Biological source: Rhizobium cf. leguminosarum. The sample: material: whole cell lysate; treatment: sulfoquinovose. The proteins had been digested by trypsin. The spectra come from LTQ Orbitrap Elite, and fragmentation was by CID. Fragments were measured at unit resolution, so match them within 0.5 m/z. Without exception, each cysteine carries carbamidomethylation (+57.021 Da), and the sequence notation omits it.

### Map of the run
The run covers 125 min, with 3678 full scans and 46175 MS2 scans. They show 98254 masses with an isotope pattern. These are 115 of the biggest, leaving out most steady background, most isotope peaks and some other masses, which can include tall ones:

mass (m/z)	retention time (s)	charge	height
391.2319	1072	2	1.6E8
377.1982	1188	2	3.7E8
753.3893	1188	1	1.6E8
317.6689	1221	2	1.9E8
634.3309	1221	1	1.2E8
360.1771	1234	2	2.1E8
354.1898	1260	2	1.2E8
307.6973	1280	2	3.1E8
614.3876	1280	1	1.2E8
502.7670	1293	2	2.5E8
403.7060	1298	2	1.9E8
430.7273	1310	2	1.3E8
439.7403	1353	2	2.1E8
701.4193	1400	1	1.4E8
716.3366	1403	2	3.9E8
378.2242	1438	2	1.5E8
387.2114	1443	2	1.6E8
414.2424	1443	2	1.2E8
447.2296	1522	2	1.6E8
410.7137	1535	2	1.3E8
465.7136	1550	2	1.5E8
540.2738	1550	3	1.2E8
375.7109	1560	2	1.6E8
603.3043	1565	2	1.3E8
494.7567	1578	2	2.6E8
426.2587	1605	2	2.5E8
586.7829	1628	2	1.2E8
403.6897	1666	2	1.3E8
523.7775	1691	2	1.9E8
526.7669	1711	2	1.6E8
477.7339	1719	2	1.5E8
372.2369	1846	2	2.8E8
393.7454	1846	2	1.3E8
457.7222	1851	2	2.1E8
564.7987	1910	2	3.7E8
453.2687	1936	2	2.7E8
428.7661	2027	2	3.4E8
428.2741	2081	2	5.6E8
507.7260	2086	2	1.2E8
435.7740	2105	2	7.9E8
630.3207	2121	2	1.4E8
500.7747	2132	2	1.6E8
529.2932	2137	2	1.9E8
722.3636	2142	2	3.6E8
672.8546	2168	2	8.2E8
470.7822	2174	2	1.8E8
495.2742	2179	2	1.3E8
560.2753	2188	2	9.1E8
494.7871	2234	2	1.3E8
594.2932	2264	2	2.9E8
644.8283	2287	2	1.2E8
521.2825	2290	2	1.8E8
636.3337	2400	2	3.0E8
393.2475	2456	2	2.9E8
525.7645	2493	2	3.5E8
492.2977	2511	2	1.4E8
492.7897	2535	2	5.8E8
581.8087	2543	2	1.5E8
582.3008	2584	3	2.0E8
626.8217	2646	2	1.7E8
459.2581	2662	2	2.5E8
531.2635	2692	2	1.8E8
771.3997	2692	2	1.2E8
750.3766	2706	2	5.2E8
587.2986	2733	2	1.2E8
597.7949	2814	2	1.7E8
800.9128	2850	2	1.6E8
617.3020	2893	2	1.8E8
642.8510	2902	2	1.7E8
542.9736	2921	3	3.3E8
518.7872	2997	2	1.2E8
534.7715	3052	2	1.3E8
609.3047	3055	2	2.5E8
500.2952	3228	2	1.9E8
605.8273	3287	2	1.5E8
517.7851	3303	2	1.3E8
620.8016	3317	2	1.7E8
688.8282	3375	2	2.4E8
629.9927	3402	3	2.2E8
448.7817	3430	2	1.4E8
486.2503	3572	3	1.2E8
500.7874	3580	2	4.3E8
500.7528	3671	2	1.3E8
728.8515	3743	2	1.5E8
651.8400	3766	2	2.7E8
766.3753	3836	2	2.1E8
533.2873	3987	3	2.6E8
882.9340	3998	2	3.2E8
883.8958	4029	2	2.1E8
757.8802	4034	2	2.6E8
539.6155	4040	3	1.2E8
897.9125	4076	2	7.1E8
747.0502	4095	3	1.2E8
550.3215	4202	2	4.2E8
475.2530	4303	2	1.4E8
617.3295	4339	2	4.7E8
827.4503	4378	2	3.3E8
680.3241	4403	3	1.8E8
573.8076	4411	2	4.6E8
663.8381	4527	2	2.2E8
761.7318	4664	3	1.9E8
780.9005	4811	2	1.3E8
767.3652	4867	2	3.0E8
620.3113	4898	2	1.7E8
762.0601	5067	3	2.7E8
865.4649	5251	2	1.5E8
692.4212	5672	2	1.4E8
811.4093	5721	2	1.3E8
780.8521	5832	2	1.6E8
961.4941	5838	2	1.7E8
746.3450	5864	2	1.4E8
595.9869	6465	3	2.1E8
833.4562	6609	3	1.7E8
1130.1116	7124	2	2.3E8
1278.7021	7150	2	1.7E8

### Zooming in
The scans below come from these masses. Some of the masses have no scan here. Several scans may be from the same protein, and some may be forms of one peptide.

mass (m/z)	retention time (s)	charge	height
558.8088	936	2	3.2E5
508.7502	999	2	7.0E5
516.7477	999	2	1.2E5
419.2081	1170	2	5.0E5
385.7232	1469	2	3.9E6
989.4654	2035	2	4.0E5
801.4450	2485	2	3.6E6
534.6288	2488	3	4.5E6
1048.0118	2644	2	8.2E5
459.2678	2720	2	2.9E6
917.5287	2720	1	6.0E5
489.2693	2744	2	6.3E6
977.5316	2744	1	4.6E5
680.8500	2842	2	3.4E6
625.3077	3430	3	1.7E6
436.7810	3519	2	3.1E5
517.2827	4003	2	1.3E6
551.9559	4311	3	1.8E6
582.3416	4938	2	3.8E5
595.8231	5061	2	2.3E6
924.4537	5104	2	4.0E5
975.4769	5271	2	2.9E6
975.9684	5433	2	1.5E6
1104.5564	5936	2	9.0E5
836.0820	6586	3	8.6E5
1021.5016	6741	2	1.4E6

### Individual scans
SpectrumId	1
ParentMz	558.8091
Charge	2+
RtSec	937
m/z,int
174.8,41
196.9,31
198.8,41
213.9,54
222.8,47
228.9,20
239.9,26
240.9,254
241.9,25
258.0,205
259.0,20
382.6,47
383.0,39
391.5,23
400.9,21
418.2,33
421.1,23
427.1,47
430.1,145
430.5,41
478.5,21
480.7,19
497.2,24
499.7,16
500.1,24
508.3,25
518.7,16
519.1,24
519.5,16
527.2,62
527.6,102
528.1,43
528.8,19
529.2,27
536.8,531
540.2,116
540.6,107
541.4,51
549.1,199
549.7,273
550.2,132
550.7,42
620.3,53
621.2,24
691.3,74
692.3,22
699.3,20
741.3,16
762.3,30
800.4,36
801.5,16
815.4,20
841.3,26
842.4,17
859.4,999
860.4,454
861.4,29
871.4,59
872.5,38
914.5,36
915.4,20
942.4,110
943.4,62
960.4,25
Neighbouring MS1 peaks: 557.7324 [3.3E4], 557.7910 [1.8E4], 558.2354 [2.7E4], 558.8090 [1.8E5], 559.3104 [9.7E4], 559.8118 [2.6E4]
Fragment assignments: 258.0 is b2 | 418.2 is y4 | 430.1 is y9++ | 497.2 is b5 | 549.7 is p-H2O++ | 620.3 is y6 | 621.2 is y6 M+1 | 691.3 is y7 | 692.3 is y7 M+1 | 699.3 is b7 | 762.3 is y8 | 800.4 is b8 | 801.5 is b8 M+1 | 841.3 is y9-H2O | 859.4 is y9 | 860.4 is y9 M+1 | 871.4 is b9 | 872.5 is b9 M+1 | 942.4 is b10 | 943.4 is b10 M+1
Candidate: TRPAATTTAAR, confident, 99%
Source protein: Uncharacterized protein (B5P46_21500, A0A4Q1U1R7, Rhizobium leguminosarum)

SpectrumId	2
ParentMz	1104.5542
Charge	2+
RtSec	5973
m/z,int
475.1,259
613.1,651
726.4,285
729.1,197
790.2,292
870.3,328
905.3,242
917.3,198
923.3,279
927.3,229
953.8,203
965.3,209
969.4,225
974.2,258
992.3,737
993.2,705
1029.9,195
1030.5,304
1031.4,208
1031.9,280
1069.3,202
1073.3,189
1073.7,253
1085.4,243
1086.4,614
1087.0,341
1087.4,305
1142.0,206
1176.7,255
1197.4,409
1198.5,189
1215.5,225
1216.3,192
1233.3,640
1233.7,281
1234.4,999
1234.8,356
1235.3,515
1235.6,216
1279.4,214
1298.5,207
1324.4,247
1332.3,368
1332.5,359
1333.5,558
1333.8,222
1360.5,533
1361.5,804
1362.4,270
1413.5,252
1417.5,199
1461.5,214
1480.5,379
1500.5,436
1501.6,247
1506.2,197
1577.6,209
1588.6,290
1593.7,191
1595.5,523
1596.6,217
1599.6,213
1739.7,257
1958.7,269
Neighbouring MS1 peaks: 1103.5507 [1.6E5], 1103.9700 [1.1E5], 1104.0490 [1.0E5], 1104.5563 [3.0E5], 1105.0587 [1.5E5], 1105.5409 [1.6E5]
Fragment assignments: 475.1 is y5 | 613.1 is b5 | 790.2 is y8 | 905.3 is y9 | 917.3 is y18-H2O++ | 974.2 is b8 or y10-H2O | 992.3 is y10 | 1085.4 is b10-NH3 | 1197.4 is b11-H2O | 1215.5 is b11 | 1216.3 is b11 M+1 | 1233.3 is y13 | 1332.5 is y14 | 1417.5 is b13 | 1461.5 is y15-H2O | 1577.6 is y16-NH3 | 1599.6 is b15-H2O | 1958.7 is b19-NH3
Candidate: IELQEDFVGALSDSIDSGVGR via the M+1 peak, likely, 70%

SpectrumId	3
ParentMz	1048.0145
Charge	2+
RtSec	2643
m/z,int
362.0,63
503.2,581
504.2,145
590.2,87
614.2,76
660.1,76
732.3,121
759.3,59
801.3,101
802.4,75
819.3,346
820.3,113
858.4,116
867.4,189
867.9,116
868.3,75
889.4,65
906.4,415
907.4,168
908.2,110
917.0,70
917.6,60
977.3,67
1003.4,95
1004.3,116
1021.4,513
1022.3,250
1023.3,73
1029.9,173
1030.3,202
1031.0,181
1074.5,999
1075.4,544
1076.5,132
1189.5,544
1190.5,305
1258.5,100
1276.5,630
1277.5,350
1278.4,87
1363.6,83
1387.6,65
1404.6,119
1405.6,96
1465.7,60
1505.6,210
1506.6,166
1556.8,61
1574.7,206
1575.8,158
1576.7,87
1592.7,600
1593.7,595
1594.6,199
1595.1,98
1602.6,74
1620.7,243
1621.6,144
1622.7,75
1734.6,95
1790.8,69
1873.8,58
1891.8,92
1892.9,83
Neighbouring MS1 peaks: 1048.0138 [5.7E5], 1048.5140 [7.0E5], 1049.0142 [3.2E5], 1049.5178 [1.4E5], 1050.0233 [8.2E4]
Fragment assignments: 362.0 is b3 | 503.2 is y5 | 504.2 is y5 M+1 | 590.2 is b5 | 614.2 is y6-NH3 | 732.3 is y7 | 801.3 is b7-H2O or y8-H2O | 819.3 is y8 or b7 | 858.4 is y17-H2O++ | 867.4 is y17++ | 906.4 is y9 or b8 | 917.0 is y18++ | 977.3 is y10 | 1003.4 is b9-H2O | 1004.3 is b9-NH3 | 1021.4 is b9 | 1022.3 is b9 M+1 | 1074.5 is y11 | 1075.4 is y11 M+1 | 1189.5 is y12 | 1190.5 is y12 M+1 | 1258.5 is b12-H2O or y13-H2O | 1276.5 is y13 | 1277.5 is y13 M+1 | 1363.6 is b13 | 1387.6 is y14-NH3 | 1404.6 is y14 | 1405.6 is y14 M+1 | 1505.6 is y15 | 1506.6 is y15 M+1 | 1574.7 is b15-H2O | 1575.8 is b15-H2O M+1 | 1592.7 is b15 | 1593.7 is b15 M+1 | 1602.6 is y16-H2O | 1620.7 is y16 | 1621.6 is y16 M+1 | 1790.8 is b17 | 1873.8 is b18-H2O | 1891.8 is b18 | 1892.9 is b18 M+1
Candidate: YVVIDTQSDPASSTQPTTGK, confident, 99%
Source protein: Peptidase T (BA011_30715, A0A1B1CKU0, Rhizobium leguminosarum)

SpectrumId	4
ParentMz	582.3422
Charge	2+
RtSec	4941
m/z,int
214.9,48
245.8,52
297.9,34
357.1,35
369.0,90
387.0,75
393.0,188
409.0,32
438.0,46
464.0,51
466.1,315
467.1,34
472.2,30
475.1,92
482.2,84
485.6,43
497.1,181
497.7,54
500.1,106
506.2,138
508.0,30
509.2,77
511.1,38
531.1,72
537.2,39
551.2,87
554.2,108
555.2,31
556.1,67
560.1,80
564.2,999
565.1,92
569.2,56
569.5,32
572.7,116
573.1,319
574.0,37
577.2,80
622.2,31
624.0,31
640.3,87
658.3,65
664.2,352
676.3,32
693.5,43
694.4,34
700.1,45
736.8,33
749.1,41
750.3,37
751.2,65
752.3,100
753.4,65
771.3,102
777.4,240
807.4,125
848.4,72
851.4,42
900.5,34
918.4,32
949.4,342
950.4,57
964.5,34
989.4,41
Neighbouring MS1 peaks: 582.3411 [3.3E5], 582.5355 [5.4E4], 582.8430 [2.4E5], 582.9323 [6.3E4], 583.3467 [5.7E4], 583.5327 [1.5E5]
Fragment assignments: 369.0 is b4-H2O | 387.0 is b4 | 393.0 is y3 | 466.1 is y9-H2O++ | 472.2 is a5 | 475.1 is y9++ | 482.2 is b5-H2O | 500.1 is b5 | 506.2 is y4 | 569.2 is b6-H2O | 573.1 is p-H2O++ | 577.2 is y5 | 640.3 is b7-H2O | 658.3 is b7 | 664.2 is y6 | 771.3 is b8 | 777.4 is y7 | 848.4 is y8 | 900.5 is b9-H2O | 918.4 is b9 | 949.4 is y9 | 950.4 is y9 M+1 | 989.4 is b10
Candidate: LTTALSALFAR, confident, 99%
Source protein: TetR family transcriptional regulator (A4U53_01280, A0A179BVV5, Rhizobium leguminosarum)

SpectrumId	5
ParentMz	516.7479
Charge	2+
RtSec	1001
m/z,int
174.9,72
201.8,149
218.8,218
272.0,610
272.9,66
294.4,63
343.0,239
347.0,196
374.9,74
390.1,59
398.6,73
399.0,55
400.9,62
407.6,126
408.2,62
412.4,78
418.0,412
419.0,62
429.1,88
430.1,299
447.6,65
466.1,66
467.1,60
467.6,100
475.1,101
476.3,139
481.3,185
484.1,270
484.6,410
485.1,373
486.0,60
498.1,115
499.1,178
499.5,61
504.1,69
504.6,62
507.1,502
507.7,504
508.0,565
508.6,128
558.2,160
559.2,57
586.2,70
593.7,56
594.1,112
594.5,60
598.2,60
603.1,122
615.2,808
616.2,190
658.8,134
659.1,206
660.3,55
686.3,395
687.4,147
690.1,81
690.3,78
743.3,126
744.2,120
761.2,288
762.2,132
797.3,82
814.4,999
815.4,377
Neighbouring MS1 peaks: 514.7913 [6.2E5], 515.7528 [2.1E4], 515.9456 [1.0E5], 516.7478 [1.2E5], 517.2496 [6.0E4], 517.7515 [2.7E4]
Fragment assignments: 174.9 is y1 | 272.0 is y2 | 343.0 is y3 | 347.0 is b3 | 390.1 is a4 | 400.9 is b4-NH3 | 407.6 is y8++ | 418.0 is b4 | 419.0 is b4 M+1 | 430.1 is y4 | 475.1 is b5 | 481.3 is y9++ | 508.0 is p-H2O++ | 558.2 is y5 | 559.2 is y5 M+1 | 586.2 is b6-NH3 | 598.2 is y6-NH3 | 603.1 is b6 | 615.2 is y6 | 616.2 is y6 M+1 | 686.3 is y7 | 687.4 is y7 M+1 | 690.1 is b7 | 743.3 is b8-H2O | 761.2 is b8 | 762.2 is b8 M+1 | 797.3 is y8-NH3 | 814.4 is y8 | 815.4 is y8 M+1
Candidate: AM(ox)QAGQSAPR, confident, 99%
Source protein: Indole-3-glycerol phosphate synthase (trpC, A0A179BV47, Rhizobium leguminosarum)

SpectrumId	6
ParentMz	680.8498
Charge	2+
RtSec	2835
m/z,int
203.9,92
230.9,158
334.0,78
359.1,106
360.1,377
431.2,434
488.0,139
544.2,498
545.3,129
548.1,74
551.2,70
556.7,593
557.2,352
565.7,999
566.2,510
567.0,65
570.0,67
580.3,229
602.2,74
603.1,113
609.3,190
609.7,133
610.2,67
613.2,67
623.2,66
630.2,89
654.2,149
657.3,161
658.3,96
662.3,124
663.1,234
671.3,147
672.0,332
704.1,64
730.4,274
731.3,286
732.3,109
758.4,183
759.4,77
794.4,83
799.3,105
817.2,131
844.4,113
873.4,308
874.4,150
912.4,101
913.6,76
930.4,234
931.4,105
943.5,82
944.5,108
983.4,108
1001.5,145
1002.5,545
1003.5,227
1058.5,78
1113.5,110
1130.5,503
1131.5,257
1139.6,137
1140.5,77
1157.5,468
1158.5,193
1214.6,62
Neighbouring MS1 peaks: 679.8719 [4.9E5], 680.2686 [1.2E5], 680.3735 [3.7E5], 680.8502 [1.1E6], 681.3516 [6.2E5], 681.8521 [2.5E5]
Fragment assignments: 203.9 is y2 | 359.1 is b3 | 360.1 is y4 | 431.2 is y5 | 488.0 is b4 | 544.2 is y6 | 545.3 is y6 M+1 | 565.7 is y11++ | 603.1 is b5 | 630.2 is y12++ | 657.3 is y7 | 672.0 is p-H2O++ | 704.1 is b6 | 758.4 is y8 | 759.4 is y8 M+1 | 799.3 is b7-H2O | 817.2 is b7 | 873.4 is y9 | 874.4 is y9 M+1 | 912.4 is b8-H2O | 930.4 is b8 | 931.4 is b8 M+1 | 983.4 is b9-H2O | 1001.5 is b9 | 1002.5 is y10 | 1003.5 is y10 M+1 | 1058.5 is b10 | 1130.5 is y11 | 1131.5 is y11 M+1 | 1157.5 is b11 | 1158.5 is b11 M+1 | 1214.6 is b12
Candidate: TEQEDTILAGVGK, confident, 99%
Source protein: Acetyl-coenzyme A carboxylase carboxyl transferase subunit beta (accD, A0A1S9GVW8, Rhizobium laguerreae)

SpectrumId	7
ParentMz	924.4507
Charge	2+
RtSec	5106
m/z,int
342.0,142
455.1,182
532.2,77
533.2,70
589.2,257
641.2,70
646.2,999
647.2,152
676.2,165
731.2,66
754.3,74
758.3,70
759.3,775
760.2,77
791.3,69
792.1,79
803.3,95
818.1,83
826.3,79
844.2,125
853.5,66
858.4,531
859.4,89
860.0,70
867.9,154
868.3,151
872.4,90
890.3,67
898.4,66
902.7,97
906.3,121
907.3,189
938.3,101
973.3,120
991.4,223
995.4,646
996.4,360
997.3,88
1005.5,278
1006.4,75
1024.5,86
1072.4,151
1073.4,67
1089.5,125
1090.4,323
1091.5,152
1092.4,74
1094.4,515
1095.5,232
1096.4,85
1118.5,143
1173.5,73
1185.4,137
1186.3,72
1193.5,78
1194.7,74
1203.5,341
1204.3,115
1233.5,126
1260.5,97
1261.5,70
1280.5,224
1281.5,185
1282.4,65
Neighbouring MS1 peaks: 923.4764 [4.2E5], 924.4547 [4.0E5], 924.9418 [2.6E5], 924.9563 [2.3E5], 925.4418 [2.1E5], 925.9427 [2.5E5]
Fragment assignments: 455.1 is b4 | 676.2 is y6 | 754.3 is b7 | 791.3 is y7 | 853.5 is b8 | 867.9 is y16++ | 938.3 is y8 | 995.4 is y9 | 996.4 is y9 M+1 | 1094.4 is y10 | 1095.5 is y10 M+1 | 1193.5 is y11 | 1194.7 is y11 M+1 | 1280.5 is y12 | 1281.5 is y12 M+1
Candidate: IPEDISVVGFDDDSLAR, confident, 99%
Source protein: LacI family DNA-binding transcriptional regulator (HLI17_18560, A0A7Y2R6H7, Rhizobium laguerreae)

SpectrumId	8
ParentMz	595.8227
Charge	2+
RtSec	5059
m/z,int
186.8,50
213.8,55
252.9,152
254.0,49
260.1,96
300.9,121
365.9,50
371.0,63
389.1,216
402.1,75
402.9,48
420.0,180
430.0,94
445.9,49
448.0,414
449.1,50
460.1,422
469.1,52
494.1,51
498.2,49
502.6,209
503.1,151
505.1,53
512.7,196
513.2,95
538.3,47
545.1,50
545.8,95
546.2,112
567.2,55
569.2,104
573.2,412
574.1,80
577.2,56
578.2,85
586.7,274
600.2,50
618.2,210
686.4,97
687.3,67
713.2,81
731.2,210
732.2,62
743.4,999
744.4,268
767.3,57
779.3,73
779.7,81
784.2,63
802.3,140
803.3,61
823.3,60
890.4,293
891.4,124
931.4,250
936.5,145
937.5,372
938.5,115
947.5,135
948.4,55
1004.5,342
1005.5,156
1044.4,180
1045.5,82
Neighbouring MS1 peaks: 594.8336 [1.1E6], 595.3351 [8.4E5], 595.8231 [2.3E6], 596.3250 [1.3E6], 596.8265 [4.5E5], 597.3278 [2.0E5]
Fragment assignments: 260.1 is y2 | 300.9 is b4 | 389.1 is y3 | 420.0 is a5 | 430.0 is b5-H2O | 448.0 is b5 | 449.1 is b5 M+1 | 460.1 is y4 | 502.6 is y10++ | 505.1 is b6 | 538.3 is y11++ | 573.2 is y5 | 574.1 is y5 M+1 | 586.7 is p-H2O++ | 600.2 is b7-H2O | 618.2 is b7 | 686.4 is y6 | 713.2 is b8-H2O | 731.2 is b8 | 732.2 is b8 M+1 | 743.4 is y7 | 744.4 is y7 M+1 | 784.2 is b9-H2O | 802.3 is b9 | 803.3 is b9 M+1 | 890.4 is y8 | 891.4 is y8 M+1 | 931.4 is b10 | 947.5 is y9 | 948.4 is y9 M+1 | 1004.5 is y10 | 1005.5 is y10 M+1 | 1044.4 is b11 | 1045.5 is b11 M+1
Candidate: DAGGFGLIAEIK, confident, 99%
Source protein: Indole-3-glycerol phosphate synthase (trpC, A0A179BV47, Rhizobium leguminosarum)

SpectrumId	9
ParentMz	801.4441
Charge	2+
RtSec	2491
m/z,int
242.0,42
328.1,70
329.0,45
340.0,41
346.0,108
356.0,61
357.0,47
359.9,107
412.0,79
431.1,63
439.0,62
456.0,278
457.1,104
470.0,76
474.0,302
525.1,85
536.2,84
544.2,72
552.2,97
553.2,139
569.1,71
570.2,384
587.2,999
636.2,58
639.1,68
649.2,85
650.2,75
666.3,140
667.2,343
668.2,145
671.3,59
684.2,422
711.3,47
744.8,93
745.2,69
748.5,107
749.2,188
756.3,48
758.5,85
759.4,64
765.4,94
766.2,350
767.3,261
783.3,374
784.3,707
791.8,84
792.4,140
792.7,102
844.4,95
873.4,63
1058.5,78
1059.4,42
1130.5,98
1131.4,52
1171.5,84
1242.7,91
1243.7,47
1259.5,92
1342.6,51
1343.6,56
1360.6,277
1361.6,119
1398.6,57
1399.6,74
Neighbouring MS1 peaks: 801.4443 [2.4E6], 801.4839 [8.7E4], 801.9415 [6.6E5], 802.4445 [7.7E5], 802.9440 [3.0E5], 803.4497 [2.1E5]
Relative to scan 6, this peptide measures about 241.19 Da heavier. Shared peaks include scan 6's y4, y5, y6, y8, y9 and y11. Moved by the same mass: scan 6's b5 to 844.4 (b7 here), b7 to 1058.5 (b9 here), b8 to 1171.5 (b10 here), b9 to 1242.7 (b11 here), b11 to 1398.6 (b13 here).
Fragment assignments: 242.0 is b2 | 359.9 is y4 | 431.1 is y5 | 544.2 is y6 | 711.3 is b6-H2O | 744.8 is y14++ | 758.5 is y8 | 792.4 is p-H2O++ | 844.4 is b7 | 873.4 is y9 | 1058.5 is b9 | 1059.4 is b9 M+1 | 1130.5 is y11 | 1131.4 is y11 M+1 | 1171.5 is b10 | 1242.7 is b11 | 1243.7 is b11 M+1 | 1259.5 is y12 | 1342.6 is y13-H2O | 1343.6 is y13-NH3 | 1360.6 is y13 | 1361.6 is y13 M+1 | 1398.6 is b13
Candidate: LKTEQEDTILAGVGK, probable, 90%
Source protein: Acetyl-coenzyme A carboxylase carboxyl transferase subunit beta (accD, A0A1S9GVW8, Rhizobium laguerreae)

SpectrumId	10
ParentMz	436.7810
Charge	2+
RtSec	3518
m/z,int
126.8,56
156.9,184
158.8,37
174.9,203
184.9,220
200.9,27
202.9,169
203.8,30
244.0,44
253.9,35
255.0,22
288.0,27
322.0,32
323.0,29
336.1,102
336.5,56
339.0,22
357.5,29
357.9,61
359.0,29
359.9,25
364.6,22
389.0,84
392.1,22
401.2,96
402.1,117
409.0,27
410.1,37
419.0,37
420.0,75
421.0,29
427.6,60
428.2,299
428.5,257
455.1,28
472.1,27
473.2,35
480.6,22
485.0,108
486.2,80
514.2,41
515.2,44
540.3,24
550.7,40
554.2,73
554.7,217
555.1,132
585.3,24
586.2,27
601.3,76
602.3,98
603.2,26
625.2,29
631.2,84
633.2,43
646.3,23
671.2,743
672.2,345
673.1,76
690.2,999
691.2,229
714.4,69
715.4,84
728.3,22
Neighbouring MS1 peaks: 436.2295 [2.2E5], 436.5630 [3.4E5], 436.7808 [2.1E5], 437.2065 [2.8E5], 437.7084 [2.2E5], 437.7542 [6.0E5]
Fragment assignments: 174.9 is y1 | 401.2 is y3 | 472.1 is b5 | 585.3 is b6 | 601.3 is y5 | 714.4 is y6
Candidate: ASLSLIIR, likely, 75%
Source protein: Peptidase T (BA011_30715, A0A1B1CKU0, Rhizobium leguminosarum), if the peptide is right

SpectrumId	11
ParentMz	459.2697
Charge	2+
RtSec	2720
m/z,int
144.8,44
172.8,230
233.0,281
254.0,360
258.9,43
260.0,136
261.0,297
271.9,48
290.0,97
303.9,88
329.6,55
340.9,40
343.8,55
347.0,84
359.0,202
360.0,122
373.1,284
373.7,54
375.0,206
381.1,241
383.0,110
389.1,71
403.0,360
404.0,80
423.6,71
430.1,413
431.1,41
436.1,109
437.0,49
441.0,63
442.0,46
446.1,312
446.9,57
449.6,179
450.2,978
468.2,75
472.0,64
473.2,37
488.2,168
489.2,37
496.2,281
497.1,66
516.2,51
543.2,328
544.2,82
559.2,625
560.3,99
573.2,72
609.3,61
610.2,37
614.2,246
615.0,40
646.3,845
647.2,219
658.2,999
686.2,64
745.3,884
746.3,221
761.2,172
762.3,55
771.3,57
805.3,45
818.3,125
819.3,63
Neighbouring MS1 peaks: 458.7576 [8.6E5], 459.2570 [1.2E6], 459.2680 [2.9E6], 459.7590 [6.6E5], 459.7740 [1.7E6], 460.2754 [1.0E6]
Fragment assignments: 172.8 is b2 | 254.0 is b3-H2O | 260.0 is y2 | 271.9 is b3 | 359.0 is b4 | 373.1 is y7++ | 375.0 is y3 | 423.6 is y8++ | 446.1 is y4 | 446.9 is y4 M+1 | 450.2 is p-H2O++ | 472.0 is b5 | 543.2 is b6 | 544.2 is b6 M+1 | 559.2 is y5 | 560.3 is y5 M+1 | 646.3 is y6 | 647.2 is y6 M+1 | 658.2 is b7 | 745.3 is y7 | 746.3 is y7 M+1 | 771.3 is b8
Candidate: ATVSLADLK, probable, 95%; or ATVSIADLK, unlikely, 5%
Mass alone cannot separate the I and L versions.
Source protein: Indole-3-glycerol phosphate synthase (trpC, A0A179BV47, Rhizobium leguminosarum)

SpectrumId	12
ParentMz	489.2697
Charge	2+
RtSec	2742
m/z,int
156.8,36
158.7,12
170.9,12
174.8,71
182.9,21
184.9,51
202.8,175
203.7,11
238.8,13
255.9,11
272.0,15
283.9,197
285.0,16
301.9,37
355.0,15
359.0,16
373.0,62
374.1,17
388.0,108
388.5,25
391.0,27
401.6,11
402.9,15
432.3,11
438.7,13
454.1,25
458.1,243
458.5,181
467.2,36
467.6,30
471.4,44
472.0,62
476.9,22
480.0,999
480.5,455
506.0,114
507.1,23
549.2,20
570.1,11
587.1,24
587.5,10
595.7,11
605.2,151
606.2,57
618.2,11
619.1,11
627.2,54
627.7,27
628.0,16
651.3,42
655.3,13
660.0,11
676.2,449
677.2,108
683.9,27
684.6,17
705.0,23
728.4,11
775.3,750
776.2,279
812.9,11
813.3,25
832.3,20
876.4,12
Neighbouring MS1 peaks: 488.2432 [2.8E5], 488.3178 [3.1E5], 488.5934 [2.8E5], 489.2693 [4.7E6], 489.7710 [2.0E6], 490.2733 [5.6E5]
Fragment assignments: 174.8 is a2 | 184.9 is b2-H2O | 202.8 is b2 | 283.9 is b3-H2O | 301.9 is b3 | 388.0 is y7++ | 391.0 is y3 | 454.1 is b5-H2O | 472.0 is b5 | 480.0 is p-H2O++ | 506.0 is y4 | 507.1 is y4 M+1 | 605.2 is y5 | 606.2 is y5 M+1 | 676.2 is y6 | 677.2 is y6 M+1 | 775.3 is y7 | 776.2 is y7 M+1 | 813.3 is b8-H2O
Candidate: TTVAVDMLK, confident, 99%
Source protein: Acetyl-coenzyme A carboxylase carboxyl transferase subunit beta (accD, A0A1S9GVW8, Rhizobium laguerreae)

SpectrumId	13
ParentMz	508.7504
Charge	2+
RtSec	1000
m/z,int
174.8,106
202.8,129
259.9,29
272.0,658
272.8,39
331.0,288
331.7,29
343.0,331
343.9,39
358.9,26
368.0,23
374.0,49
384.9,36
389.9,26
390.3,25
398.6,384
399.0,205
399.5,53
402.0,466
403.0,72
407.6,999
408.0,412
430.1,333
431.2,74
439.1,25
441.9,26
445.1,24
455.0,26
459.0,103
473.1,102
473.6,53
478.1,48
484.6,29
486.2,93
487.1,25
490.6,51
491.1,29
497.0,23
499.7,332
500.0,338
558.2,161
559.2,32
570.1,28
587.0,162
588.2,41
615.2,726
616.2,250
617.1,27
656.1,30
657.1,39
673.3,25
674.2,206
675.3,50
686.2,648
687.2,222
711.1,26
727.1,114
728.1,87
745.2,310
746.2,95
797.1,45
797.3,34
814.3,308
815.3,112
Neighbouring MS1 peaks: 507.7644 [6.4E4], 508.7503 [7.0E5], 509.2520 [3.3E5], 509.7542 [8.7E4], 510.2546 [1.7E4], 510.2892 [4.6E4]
Compared with scan 5, this peptide measures about 15.99 Da lighter. Shared peaks include that scan's y2, y3, y4, y5, y6, y7, y8 and y8++. Shifted by that mass: that scan's b3 to 331.0, b4 to 402.0, b5 to 459.0, b6 to 587.0, b7 to 674.2.
Fragment assignments: 174.8 is a2 or y1 | 202.8 is b2 | 272.0 is y2 | 331.0 is b3 | 343.0 is y3 | 374.0 is a4 | 384.9 is b4-NH3 | 402.0 is b4 | 403.0 is b4 M+1 | 407.6 is y8++ | 430.1 is y4 | 431.2 is y4 M+1 | 459.0 is b5 | 473.1 is y9++ | 499.7 is p-H2O++ | 558.2 is y5 | 570.1 is b6-NH3 | 587.0 is b6 | 588.2 is b6 M+1 | 615.2 is y6 | 616.2 is y6 M+1 | 656.1 is b7-H2O | 657.1 is b7-NH3 | 674.2 is b7 | 675.3 is b7 M+1 | 686.2 is y7 | 687.2 is y7 M+1 | 727.1 is b8-H2O | 745.2 is b8 | 746.2 is b8 M+1 | 797.3 is y8-NH3 | 814.3 is y8 | 815.3 is y8 M+1
Candidate: AMQAGQSAPR, confident, 99%
Source protein: Indole-3-glycerol phosphate synthase (trpC, A0A179BV47, Rhizobium leguminosarum)

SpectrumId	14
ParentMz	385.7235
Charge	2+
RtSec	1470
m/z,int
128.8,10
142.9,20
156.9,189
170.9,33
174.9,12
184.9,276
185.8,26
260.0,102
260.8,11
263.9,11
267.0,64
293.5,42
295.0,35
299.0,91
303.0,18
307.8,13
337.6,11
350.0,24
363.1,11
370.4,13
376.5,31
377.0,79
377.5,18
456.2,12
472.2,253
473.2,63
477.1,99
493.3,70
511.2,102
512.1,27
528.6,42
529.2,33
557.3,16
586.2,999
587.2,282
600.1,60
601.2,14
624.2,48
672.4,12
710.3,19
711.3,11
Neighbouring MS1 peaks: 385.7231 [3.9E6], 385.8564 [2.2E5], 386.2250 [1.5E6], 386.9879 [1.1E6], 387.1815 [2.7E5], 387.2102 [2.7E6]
Fragment assignments: no assignments
Candidate: unknown

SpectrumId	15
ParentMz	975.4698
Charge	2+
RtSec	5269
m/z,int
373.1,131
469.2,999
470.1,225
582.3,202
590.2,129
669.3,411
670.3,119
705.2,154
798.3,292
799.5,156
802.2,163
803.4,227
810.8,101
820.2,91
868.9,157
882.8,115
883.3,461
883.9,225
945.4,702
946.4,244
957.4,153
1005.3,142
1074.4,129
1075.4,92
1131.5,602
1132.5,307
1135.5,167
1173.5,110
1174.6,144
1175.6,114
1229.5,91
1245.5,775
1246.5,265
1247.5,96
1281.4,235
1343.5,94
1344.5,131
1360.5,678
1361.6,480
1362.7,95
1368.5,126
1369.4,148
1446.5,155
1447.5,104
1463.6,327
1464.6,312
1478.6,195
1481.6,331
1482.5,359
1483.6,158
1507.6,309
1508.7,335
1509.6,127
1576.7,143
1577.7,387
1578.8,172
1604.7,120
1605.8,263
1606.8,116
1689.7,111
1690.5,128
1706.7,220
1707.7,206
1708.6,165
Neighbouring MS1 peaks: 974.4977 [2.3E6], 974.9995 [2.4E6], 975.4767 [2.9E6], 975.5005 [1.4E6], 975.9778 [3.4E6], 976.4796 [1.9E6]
Fragment assignments: 469.2 is y4 | 470.1 is y4 M+1 | 582.3 is y5 | 590.2 is b5 | 669.3 is y6 | 670.3 is y6 M+1 | 705.2 is b6 | 798.3 is y7 | 799.5 is y7 M+1 | 802.2 is b7-NH3 | 810.8 is y14++ | 868.9 is y15++ | 945.4 is y8 | 946.4 is y8 M+1 | 1005.3 is b9 | 1074.4 is y9 | 1075.4 is y9 M+1 | 1131.5 is y10 | 1132.5 is y10 M+1 | 1245.5 is y11 | 1246.5 is y11 M+1 | 1281.4 is b11 | 1343.5 is y12-NH3 | 1360.5 is y12 | 1361.6 is y12 M+1 | 1368.5 is b12 | 1463.6 is b13-H2O | 1464.6 is b13-H2O M+1 | 1481.6 is b13 | 1482.5 is b13 M+1 | 1507.6 is y13 | 1508.7 is y13 M+1 | 1689.7 is b15-NH3 | 1690.5 is b15-NH3 M+1 | 1706.7 is b15 | 1707.7 is b15 M+1
Candidate: LTDLFDNGEFESLPQPK, probable, 90%
Source protein: Acetyl-coenzyme A carboxylase carboxyl transferase subunit beta (accD, A0A1S9GVW8, Rhizobium laguerreae)

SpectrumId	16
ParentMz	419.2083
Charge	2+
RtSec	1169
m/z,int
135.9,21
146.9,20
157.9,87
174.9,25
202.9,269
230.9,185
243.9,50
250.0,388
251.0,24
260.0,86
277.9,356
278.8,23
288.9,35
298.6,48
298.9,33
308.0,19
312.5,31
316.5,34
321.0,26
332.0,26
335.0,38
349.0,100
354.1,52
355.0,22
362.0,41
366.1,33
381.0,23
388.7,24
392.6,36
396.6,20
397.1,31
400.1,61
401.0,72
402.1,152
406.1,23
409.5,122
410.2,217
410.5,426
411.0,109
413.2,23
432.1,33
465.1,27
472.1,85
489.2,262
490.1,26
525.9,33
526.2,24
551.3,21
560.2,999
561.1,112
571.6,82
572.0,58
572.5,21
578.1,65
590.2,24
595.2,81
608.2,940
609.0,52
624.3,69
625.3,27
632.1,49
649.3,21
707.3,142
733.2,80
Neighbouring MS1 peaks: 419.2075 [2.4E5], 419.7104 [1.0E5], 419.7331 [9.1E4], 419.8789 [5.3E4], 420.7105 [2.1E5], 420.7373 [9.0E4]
Fragment assignments: 135.9 is immonium Y | 146.9 is y1 | 250.0 is a2 | 260.0 is b2-H2O or y2 | 277.9 is b2 | 321.0 is a3 | 332.0 is b3-NH3 | 349.0 is b3 | 406.1 is b4 | 410.5 is p-H2O++ | 432.1 is y4 | 472.1 is y5-NH3 | 489.2 is y5 | 490.1 is y5 M+1 | 560.2 is y6 | 578.1 is b6
Candidate: NYAGGDIK, confident, 98%
Source protein: Peptidase T (BA011_30715, A0A1B1CKU0, Rhizobium leguminosarum)

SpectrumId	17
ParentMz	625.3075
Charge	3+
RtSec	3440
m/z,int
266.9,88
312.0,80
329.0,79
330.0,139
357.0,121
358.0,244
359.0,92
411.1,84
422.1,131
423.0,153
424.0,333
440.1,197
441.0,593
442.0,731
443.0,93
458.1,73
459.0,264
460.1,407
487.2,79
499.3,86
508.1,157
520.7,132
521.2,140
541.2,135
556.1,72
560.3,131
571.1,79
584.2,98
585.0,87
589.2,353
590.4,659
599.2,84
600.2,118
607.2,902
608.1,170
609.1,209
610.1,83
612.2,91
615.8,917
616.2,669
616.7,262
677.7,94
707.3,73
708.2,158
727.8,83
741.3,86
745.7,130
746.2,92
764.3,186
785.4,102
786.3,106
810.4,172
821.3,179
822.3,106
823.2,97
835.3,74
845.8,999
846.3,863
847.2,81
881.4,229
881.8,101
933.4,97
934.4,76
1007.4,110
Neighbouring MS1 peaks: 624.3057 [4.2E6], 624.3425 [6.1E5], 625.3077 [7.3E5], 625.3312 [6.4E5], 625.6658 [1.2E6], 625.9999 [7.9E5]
Fragment assignments: no assignments
Candidate: no confident match

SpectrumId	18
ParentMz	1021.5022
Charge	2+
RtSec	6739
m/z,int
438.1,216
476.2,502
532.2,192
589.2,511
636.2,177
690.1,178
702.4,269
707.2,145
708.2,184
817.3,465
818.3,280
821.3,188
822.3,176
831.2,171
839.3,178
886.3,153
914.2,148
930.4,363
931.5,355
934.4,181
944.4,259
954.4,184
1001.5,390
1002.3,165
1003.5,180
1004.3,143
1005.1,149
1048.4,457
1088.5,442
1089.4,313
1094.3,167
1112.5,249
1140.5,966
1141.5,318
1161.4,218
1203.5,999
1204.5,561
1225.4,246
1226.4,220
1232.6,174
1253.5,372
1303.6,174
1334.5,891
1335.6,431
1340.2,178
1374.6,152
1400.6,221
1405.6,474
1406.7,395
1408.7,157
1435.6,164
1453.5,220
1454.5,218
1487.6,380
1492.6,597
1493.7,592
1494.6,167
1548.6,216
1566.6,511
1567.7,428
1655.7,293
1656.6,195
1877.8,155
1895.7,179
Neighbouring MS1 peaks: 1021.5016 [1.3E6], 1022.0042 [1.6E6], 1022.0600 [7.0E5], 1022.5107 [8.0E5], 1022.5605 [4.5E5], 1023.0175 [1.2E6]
Fragment assignments: 476.2 is y4 | 532.2 is b5-H2O | 589.2 is y5 | 690.1 is b7-H2O | 702.4 is y6 | 708.2 is b7 | 817.3 is y7 | 818.3 is y7 M+1 | 821.3 is b8-H2O | 839.3 is b8 | 930.4 is y8 | 954.4 is b9 | 1001.5 is y9 | 1002.3 is y9 M+1 | 1088.5 is y10 | 1089.4 is y10 M+1 | 1094.3 is b11-H2O | 1112.5 is b11 | 1203.5 is y11 | 1204.5 is y11 M+1 | 1225.4 is b12 | 1226.4 is b12 M+1 | 1334.5 is y12 | 1335.6 is y12 M+1 | 1405.6 is y13 | 1406.7 is y13 M+1 | 1435.6 is b14-H2O | 1453.5 is b14 | 1454.5 is b14 M+1 | 1492.6 is y14 | 1493.7 is y14 M+1 | 1548.6 is b15-H2O | 1566.6 is b15 | 1567.7 is b15 M+1 | 1655.7 is y15 | 1656.6 is y15 M+1 | 1877.8 is b18-H2O | 1895.7 is b18
Candidate: VDTAYSAMDSAIDIISEIK, confident, 99%
Source protein: Flagellin (A4U53_31365, A0A179BFB1, Rhizobium leguminosarum)

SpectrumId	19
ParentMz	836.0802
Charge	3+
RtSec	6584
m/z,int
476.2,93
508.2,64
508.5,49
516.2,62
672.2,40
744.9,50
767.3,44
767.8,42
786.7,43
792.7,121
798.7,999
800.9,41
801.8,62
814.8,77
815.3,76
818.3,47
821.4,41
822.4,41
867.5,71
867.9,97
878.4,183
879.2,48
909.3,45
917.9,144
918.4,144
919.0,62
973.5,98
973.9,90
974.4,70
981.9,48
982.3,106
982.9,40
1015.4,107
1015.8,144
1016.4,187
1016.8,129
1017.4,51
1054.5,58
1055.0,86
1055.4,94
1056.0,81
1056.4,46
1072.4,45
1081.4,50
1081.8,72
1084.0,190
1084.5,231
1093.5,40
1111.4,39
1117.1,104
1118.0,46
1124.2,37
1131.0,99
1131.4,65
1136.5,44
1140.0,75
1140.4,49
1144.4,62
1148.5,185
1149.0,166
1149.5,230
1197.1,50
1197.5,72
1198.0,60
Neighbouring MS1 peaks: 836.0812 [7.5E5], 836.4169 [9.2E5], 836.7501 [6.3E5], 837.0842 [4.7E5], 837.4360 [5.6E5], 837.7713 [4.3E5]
Fragment assignments: 476.2 is y4 | 798.7 is y21+++ | 814.8 is b14++ | 821.4 is y7 | 867.9 is y15++ | 878.4 is y8 | 879.2 is y8 M+1 | 918.4 is y16++ | 973.5 is b9 | 982.3 is y17++ | 1015.4 is y9 | 1016.4 is b18++ | 1055.4 is y18++ | 1081.4 is b19++ | 1084.5 is y19++ | 1131.0 is b20++ | 1136.5 is b10 | 1144.4 is y10 | 1148.5 is y20++ | 1197.1 is y21++
Candidate: LPEGFQTAEYLLEHGMVDMVVK, confident, 99%
Source protein: Acetyl-coenzyme A carboxylase carboxyl transferase subunit beta (accD, A0A1S9GVW8, Rhizobium laguerreae)

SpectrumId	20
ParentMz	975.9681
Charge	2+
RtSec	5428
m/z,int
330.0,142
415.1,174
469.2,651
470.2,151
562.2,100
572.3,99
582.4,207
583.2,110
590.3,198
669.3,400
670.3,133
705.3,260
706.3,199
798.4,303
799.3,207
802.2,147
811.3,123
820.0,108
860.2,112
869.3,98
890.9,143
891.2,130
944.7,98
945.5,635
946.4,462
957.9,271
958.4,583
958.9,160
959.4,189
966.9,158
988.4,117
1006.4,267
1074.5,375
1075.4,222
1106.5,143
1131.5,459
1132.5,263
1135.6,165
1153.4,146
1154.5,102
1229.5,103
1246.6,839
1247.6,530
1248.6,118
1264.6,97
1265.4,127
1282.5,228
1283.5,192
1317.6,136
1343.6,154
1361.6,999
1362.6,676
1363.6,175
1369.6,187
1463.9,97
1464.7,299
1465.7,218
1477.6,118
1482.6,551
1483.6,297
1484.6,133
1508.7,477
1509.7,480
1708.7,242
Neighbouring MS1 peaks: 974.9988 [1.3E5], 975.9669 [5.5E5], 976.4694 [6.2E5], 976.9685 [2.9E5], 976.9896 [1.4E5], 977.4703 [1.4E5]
Against scan 15, the neutral mass is about 1.00 Da heavier. Recurring here: that scan's b6, y4, y5, y6, y7, y8, y9 and y10.
Fragment assignments: 469.2 is y4 | 470.2 is y4 M+1 | 562.2 is a5 | 572.3 is b5-H2O | 582.4 is y5 | 590.3 is b5 | 669.3 is y6 | 670.3 is y6 M+1 | 705.3 is b6 | 798.4 is y7 | 811.3 is y14++ | 945.5 is y8 | 946.4 is y8 M+1 | 966.9 is p-H2O++ | 988.4 is b9-H2O | 1006.4 is b9 | 1074.5 is y9 | 1075.4 is y9 M+1 | 1131.5 is y10 | 1132.5 is y10 M+1 | 1153.4 is b10 | 1154.5 is b10 M+1 | 1229.5 is y11-NH3 | 1246.6 is y11 | 1247.6 is y11 M+1 | 1265.4 is b11-NH3 | 1282.5 is b11 | 1283.5 is b11 M+1 | 1361.6 is y12 | 1362.6 is y12 M+1 | 1369.6 is b12 | 1464.7 is b13-H2O | 1465.7 is b13-H2O M+1 | 1482.6 is b13 | 1483.6 is b13 M+1 | 1508.7 is y13 | 1509.7 is y13 M+1
Candidate: LTDLFDN(deam)GEFESLPQPK, confident, 98%
Source protein: Acetyl-coenzyme A carboxylase carboxyl transferase subunit beta (accD, A0A1S9GVW8, Rhizobium laguerreae)

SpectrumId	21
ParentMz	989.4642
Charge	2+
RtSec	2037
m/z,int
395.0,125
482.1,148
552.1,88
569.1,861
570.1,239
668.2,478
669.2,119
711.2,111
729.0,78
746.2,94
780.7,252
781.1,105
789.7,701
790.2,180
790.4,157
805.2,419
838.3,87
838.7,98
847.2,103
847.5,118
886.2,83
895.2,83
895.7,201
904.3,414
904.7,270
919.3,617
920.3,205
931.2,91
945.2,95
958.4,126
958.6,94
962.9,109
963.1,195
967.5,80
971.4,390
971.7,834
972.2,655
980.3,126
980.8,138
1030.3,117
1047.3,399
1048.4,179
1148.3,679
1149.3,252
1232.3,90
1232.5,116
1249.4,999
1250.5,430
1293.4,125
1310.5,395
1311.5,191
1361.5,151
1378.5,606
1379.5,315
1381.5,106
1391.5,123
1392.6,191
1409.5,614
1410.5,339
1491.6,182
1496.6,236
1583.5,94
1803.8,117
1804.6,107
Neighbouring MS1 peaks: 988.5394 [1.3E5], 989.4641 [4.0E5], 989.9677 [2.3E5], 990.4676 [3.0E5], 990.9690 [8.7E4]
Fragment assignments: 395.0 is y3 | 482.1 is y4 | 552.1 is y5-NH3 | 569.1 is y5 | 570.1 is y5 M+1 | 668.2 is y6 | 669.2 is y6 M+1 | 711.2 is b7-H2O | 729.0 is b7 | 746.2 is y13++ | 780.7 is y14-H2O++ | 789.7 is y14++ | 805.2 is y7 | 838.3 is y15-H2O++ | 847.5 is y15++ | 904.3 is y16++ | 919.3 is y8 | 920.3 is y8 M+1 | 931.2 is b9 | 980.3 is p-H2O++ | 1030.3 is y9-NH3 | 1047.3 is y9 | 1048.4 is y9 M+1 | 1148.3 is y10 | 1149.3 is y10 M+1 | 1232.5 is y11-NH3 | 1249.4 is y11 | 1250.5 is y11 M+1 | 1293.4 is b12-NH3 | 1310.5 is b12 | 1311.5 is b12 M+1 | 1361.5 is y12-NH3 | 1378.5 is y12 | 1379.5 is y12 M+1 | 1381.5 is a13 | 1391.5 is b13-H2O | 1392.6 is b13-NH3 | 1409.5 is b13 | 1410.5 is b13 M+1 | 1491.6 is y13 | 1496.6 is b14 | 1583.5 is b15 | 1803.8 is b17 | 1804.6 is b17 M+1
Candidate: GINDSLETTQNHVSSGYR, confident, 99%
Source protein: Flagellin (A4U53_31365, A0A179BFB1, Rhizobium leguminosarum)

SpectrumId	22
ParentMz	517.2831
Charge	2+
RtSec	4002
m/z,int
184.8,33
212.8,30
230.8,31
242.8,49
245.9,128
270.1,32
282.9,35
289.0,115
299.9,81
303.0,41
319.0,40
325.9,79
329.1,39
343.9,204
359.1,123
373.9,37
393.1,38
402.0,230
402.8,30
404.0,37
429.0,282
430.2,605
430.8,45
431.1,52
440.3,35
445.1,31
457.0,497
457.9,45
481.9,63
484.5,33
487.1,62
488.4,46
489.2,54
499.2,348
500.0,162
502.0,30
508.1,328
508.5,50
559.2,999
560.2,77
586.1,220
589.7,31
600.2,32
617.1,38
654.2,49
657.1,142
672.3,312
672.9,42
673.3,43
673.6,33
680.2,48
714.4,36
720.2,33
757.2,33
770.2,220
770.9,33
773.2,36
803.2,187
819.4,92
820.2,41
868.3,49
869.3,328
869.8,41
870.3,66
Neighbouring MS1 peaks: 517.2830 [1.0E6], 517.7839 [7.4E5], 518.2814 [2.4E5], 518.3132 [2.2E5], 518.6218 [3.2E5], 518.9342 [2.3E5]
Fragment assignments: 245.9 is y2 | 343.9 is b3-H2O | 359.1 is y3 | 402.0 is y7++ | 430.2 is y4 | 457.0 is b4-H2O | 457.9 is b4-H2O M+1 | 508.1 is p-H2O++ | 559.2 is y5 | 560.2 is y5 M+1 | 586.1 is b5-H2O | 654.2 is y6-H2O | 657.1 is b6-H2O | 672.3 is y6 | 770.2 is b7-H2O | 803.2 is y7 | 869.3 is b8-H2O
Candidate: ETMLEAIVK, probable, 90%
Source protein: Peptidase T (BA011_30715, A0A1B1CKU0, Rhizobium leguminosarum)

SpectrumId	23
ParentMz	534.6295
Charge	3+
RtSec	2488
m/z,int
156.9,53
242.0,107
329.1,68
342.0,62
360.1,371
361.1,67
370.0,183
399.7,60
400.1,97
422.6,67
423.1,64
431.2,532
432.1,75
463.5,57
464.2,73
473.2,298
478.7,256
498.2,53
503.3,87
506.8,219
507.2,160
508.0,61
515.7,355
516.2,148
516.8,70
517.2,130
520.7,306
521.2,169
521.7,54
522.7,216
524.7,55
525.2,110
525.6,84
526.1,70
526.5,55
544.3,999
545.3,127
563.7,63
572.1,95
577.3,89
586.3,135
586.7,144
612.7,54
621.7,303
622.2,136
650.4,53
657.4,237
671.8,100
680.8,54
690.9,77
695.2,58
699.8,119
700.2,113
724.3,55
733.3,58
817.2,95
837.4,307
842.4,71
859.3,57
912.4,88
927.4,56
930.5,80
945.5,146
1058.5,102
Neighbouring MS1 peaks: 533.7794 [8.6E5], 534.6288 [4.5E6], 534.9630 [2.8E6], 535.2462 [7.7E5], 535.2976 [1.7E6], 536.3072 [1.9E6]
Same neutral mass as scan 9, at another charge and at about the same time. Shared peaks include scan 9's b2, b9, y4, y5 and y6.
Fragment assignments: 242.0 is b2 | 329.1 is y7++ | 360.1 is y4 | 361.1 is y4 M+1 | 422.6 is b7++ | 431.2 is y5 | 432.1 is y5 M+1 | 464.2 is b8-H2O++ | 473.2 is b8++ | 520.7 is b9-H2O++ | 544.3 is y6 | 545.3 is y6 M+1 | 577.3 is b10-H2O++ | 586.7 is b10++ | 621.7 is b11++ | 650.4 is b12++ | 657.4 is y7 | 671.8 is y13-H2O++ | 680.8 is y13++ | 690.9 is b13-H2O++ | 699.8 is b13++ | 927.4 is b8-H2O | 945.5 is b8 | 1058.5 is b9
Candidate: LKTEQEDTILAGVGK, confident, 99%
Source protein: Acetyl-coenzyme A carboxylase carboxyl transferase subunit beta (accD, A0A1S9GVW8, Rhizobium laguerreae)

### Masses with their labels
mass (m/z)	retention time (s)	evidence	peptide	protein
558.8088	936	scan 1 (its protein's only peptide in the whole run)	TRPAATTTAAR	Uncharacterized protein (A0A4Q1U1R7) (rests on one peptide)
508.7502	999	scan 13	AMQAGQSAPR	trpC
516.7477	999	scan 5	AM(ox)QAGQSAPR	trpC
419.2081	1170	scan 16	NYAGGDIK	Peptidase T (A0A1B1CKU0)
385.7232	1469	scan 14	not assigned	-
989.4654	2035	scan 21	GINDSLETTQNHVSSGYR	Flagellin (A0A179BFB1)
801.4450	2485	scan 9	LKTEQEDTILAGVGK	accD
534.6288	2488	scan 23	LKTEQEDTILAGVGK	accD
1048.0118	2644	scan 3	YVVIDTQSDPASSTQPTTGK	Peptidase T (A0A1B1CKU0)
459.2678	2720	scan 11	ATVSLADLK	trpC
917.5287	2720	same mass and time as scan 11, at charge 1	ATVSLADLK	trpC
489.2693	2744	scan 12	TTVAVDMLK	accD
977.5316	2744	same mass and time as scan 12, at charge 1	TTVAVDMLK	accD
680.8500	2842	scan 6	TEQEDTILAGVGK	accD
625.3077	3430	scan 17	not assigned	-
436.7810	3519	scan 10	ASLSLIIR (uncertain)	Peptidase T (A0A1B1CKU0), if the peptide is right
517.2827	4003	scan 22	ETMLEAIVK	Peptidase T (A0A1B1CKU0)
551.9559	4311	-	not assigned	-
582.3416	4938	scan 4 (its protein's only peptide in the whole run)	LTTALSALFAR	TetR family transcriptional regulator (A0A179BVV5) (rests on one peptide)
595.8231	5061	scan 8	DAGGFGLIAEIK	trpC
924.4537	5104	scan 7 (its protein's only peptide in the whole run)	IPEDISVVGFDDDSLAR	LacI family DNA-binding transcriptional regulator (A0A7Y2R6H7) (rests on one peptide)
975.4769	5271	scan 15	LTDLFDNGEFESLPQPK	accD
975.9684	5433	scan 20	LTDLFDN(deam)GEFESLPQPK	accD
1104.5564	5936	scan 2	IELQEDFVGALSDSIDSGVGR via the M+1 peak (uncertain)	-
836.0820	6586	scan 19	LPEGFQTAEYLLEHGMVDMVVK	accD
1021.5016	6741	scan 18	VDTAYSAMDSAIDIISEIK	Flagellin (A0A179BFB1)

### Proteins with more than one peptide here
- Scans 3, 16 and 22: 3 peptides of Peptidase T (BA011_30715, A0A1B1CKU0, Rhizobium leguminosarum). These scans cover residues 12-31, 98-105 and 294-302 of its 410 residues. Scan 10 may belong here too.
- Scans 5, 8, 11 and 13: 3 peptides of Indole-3-glycerol phosphate synthase (trpC, A0A179BV47, Rhizobium leguminosarum). These scans cover residues 21-39 and 50-61 of its 270 residues.
- Scans 6, 9, 12, 15, 19, 20 and 23: 5 peptides of Acetyl-coenzyme A carboxylase carboxyl transferase subunit beta (accD, A0A1S9GVW8, Rhizobium laguerreae). These scans cover residues 63-79, 102-116, 182-190 and 243-264 of its 301 residues.
- Scans 18 and 21: 2 peptides of Flagellin (A4U53_31365, A0A179BFB1, Rhizobium leguminosarum). These scans cover residues 19-36 and 74-92 of its 303 residues.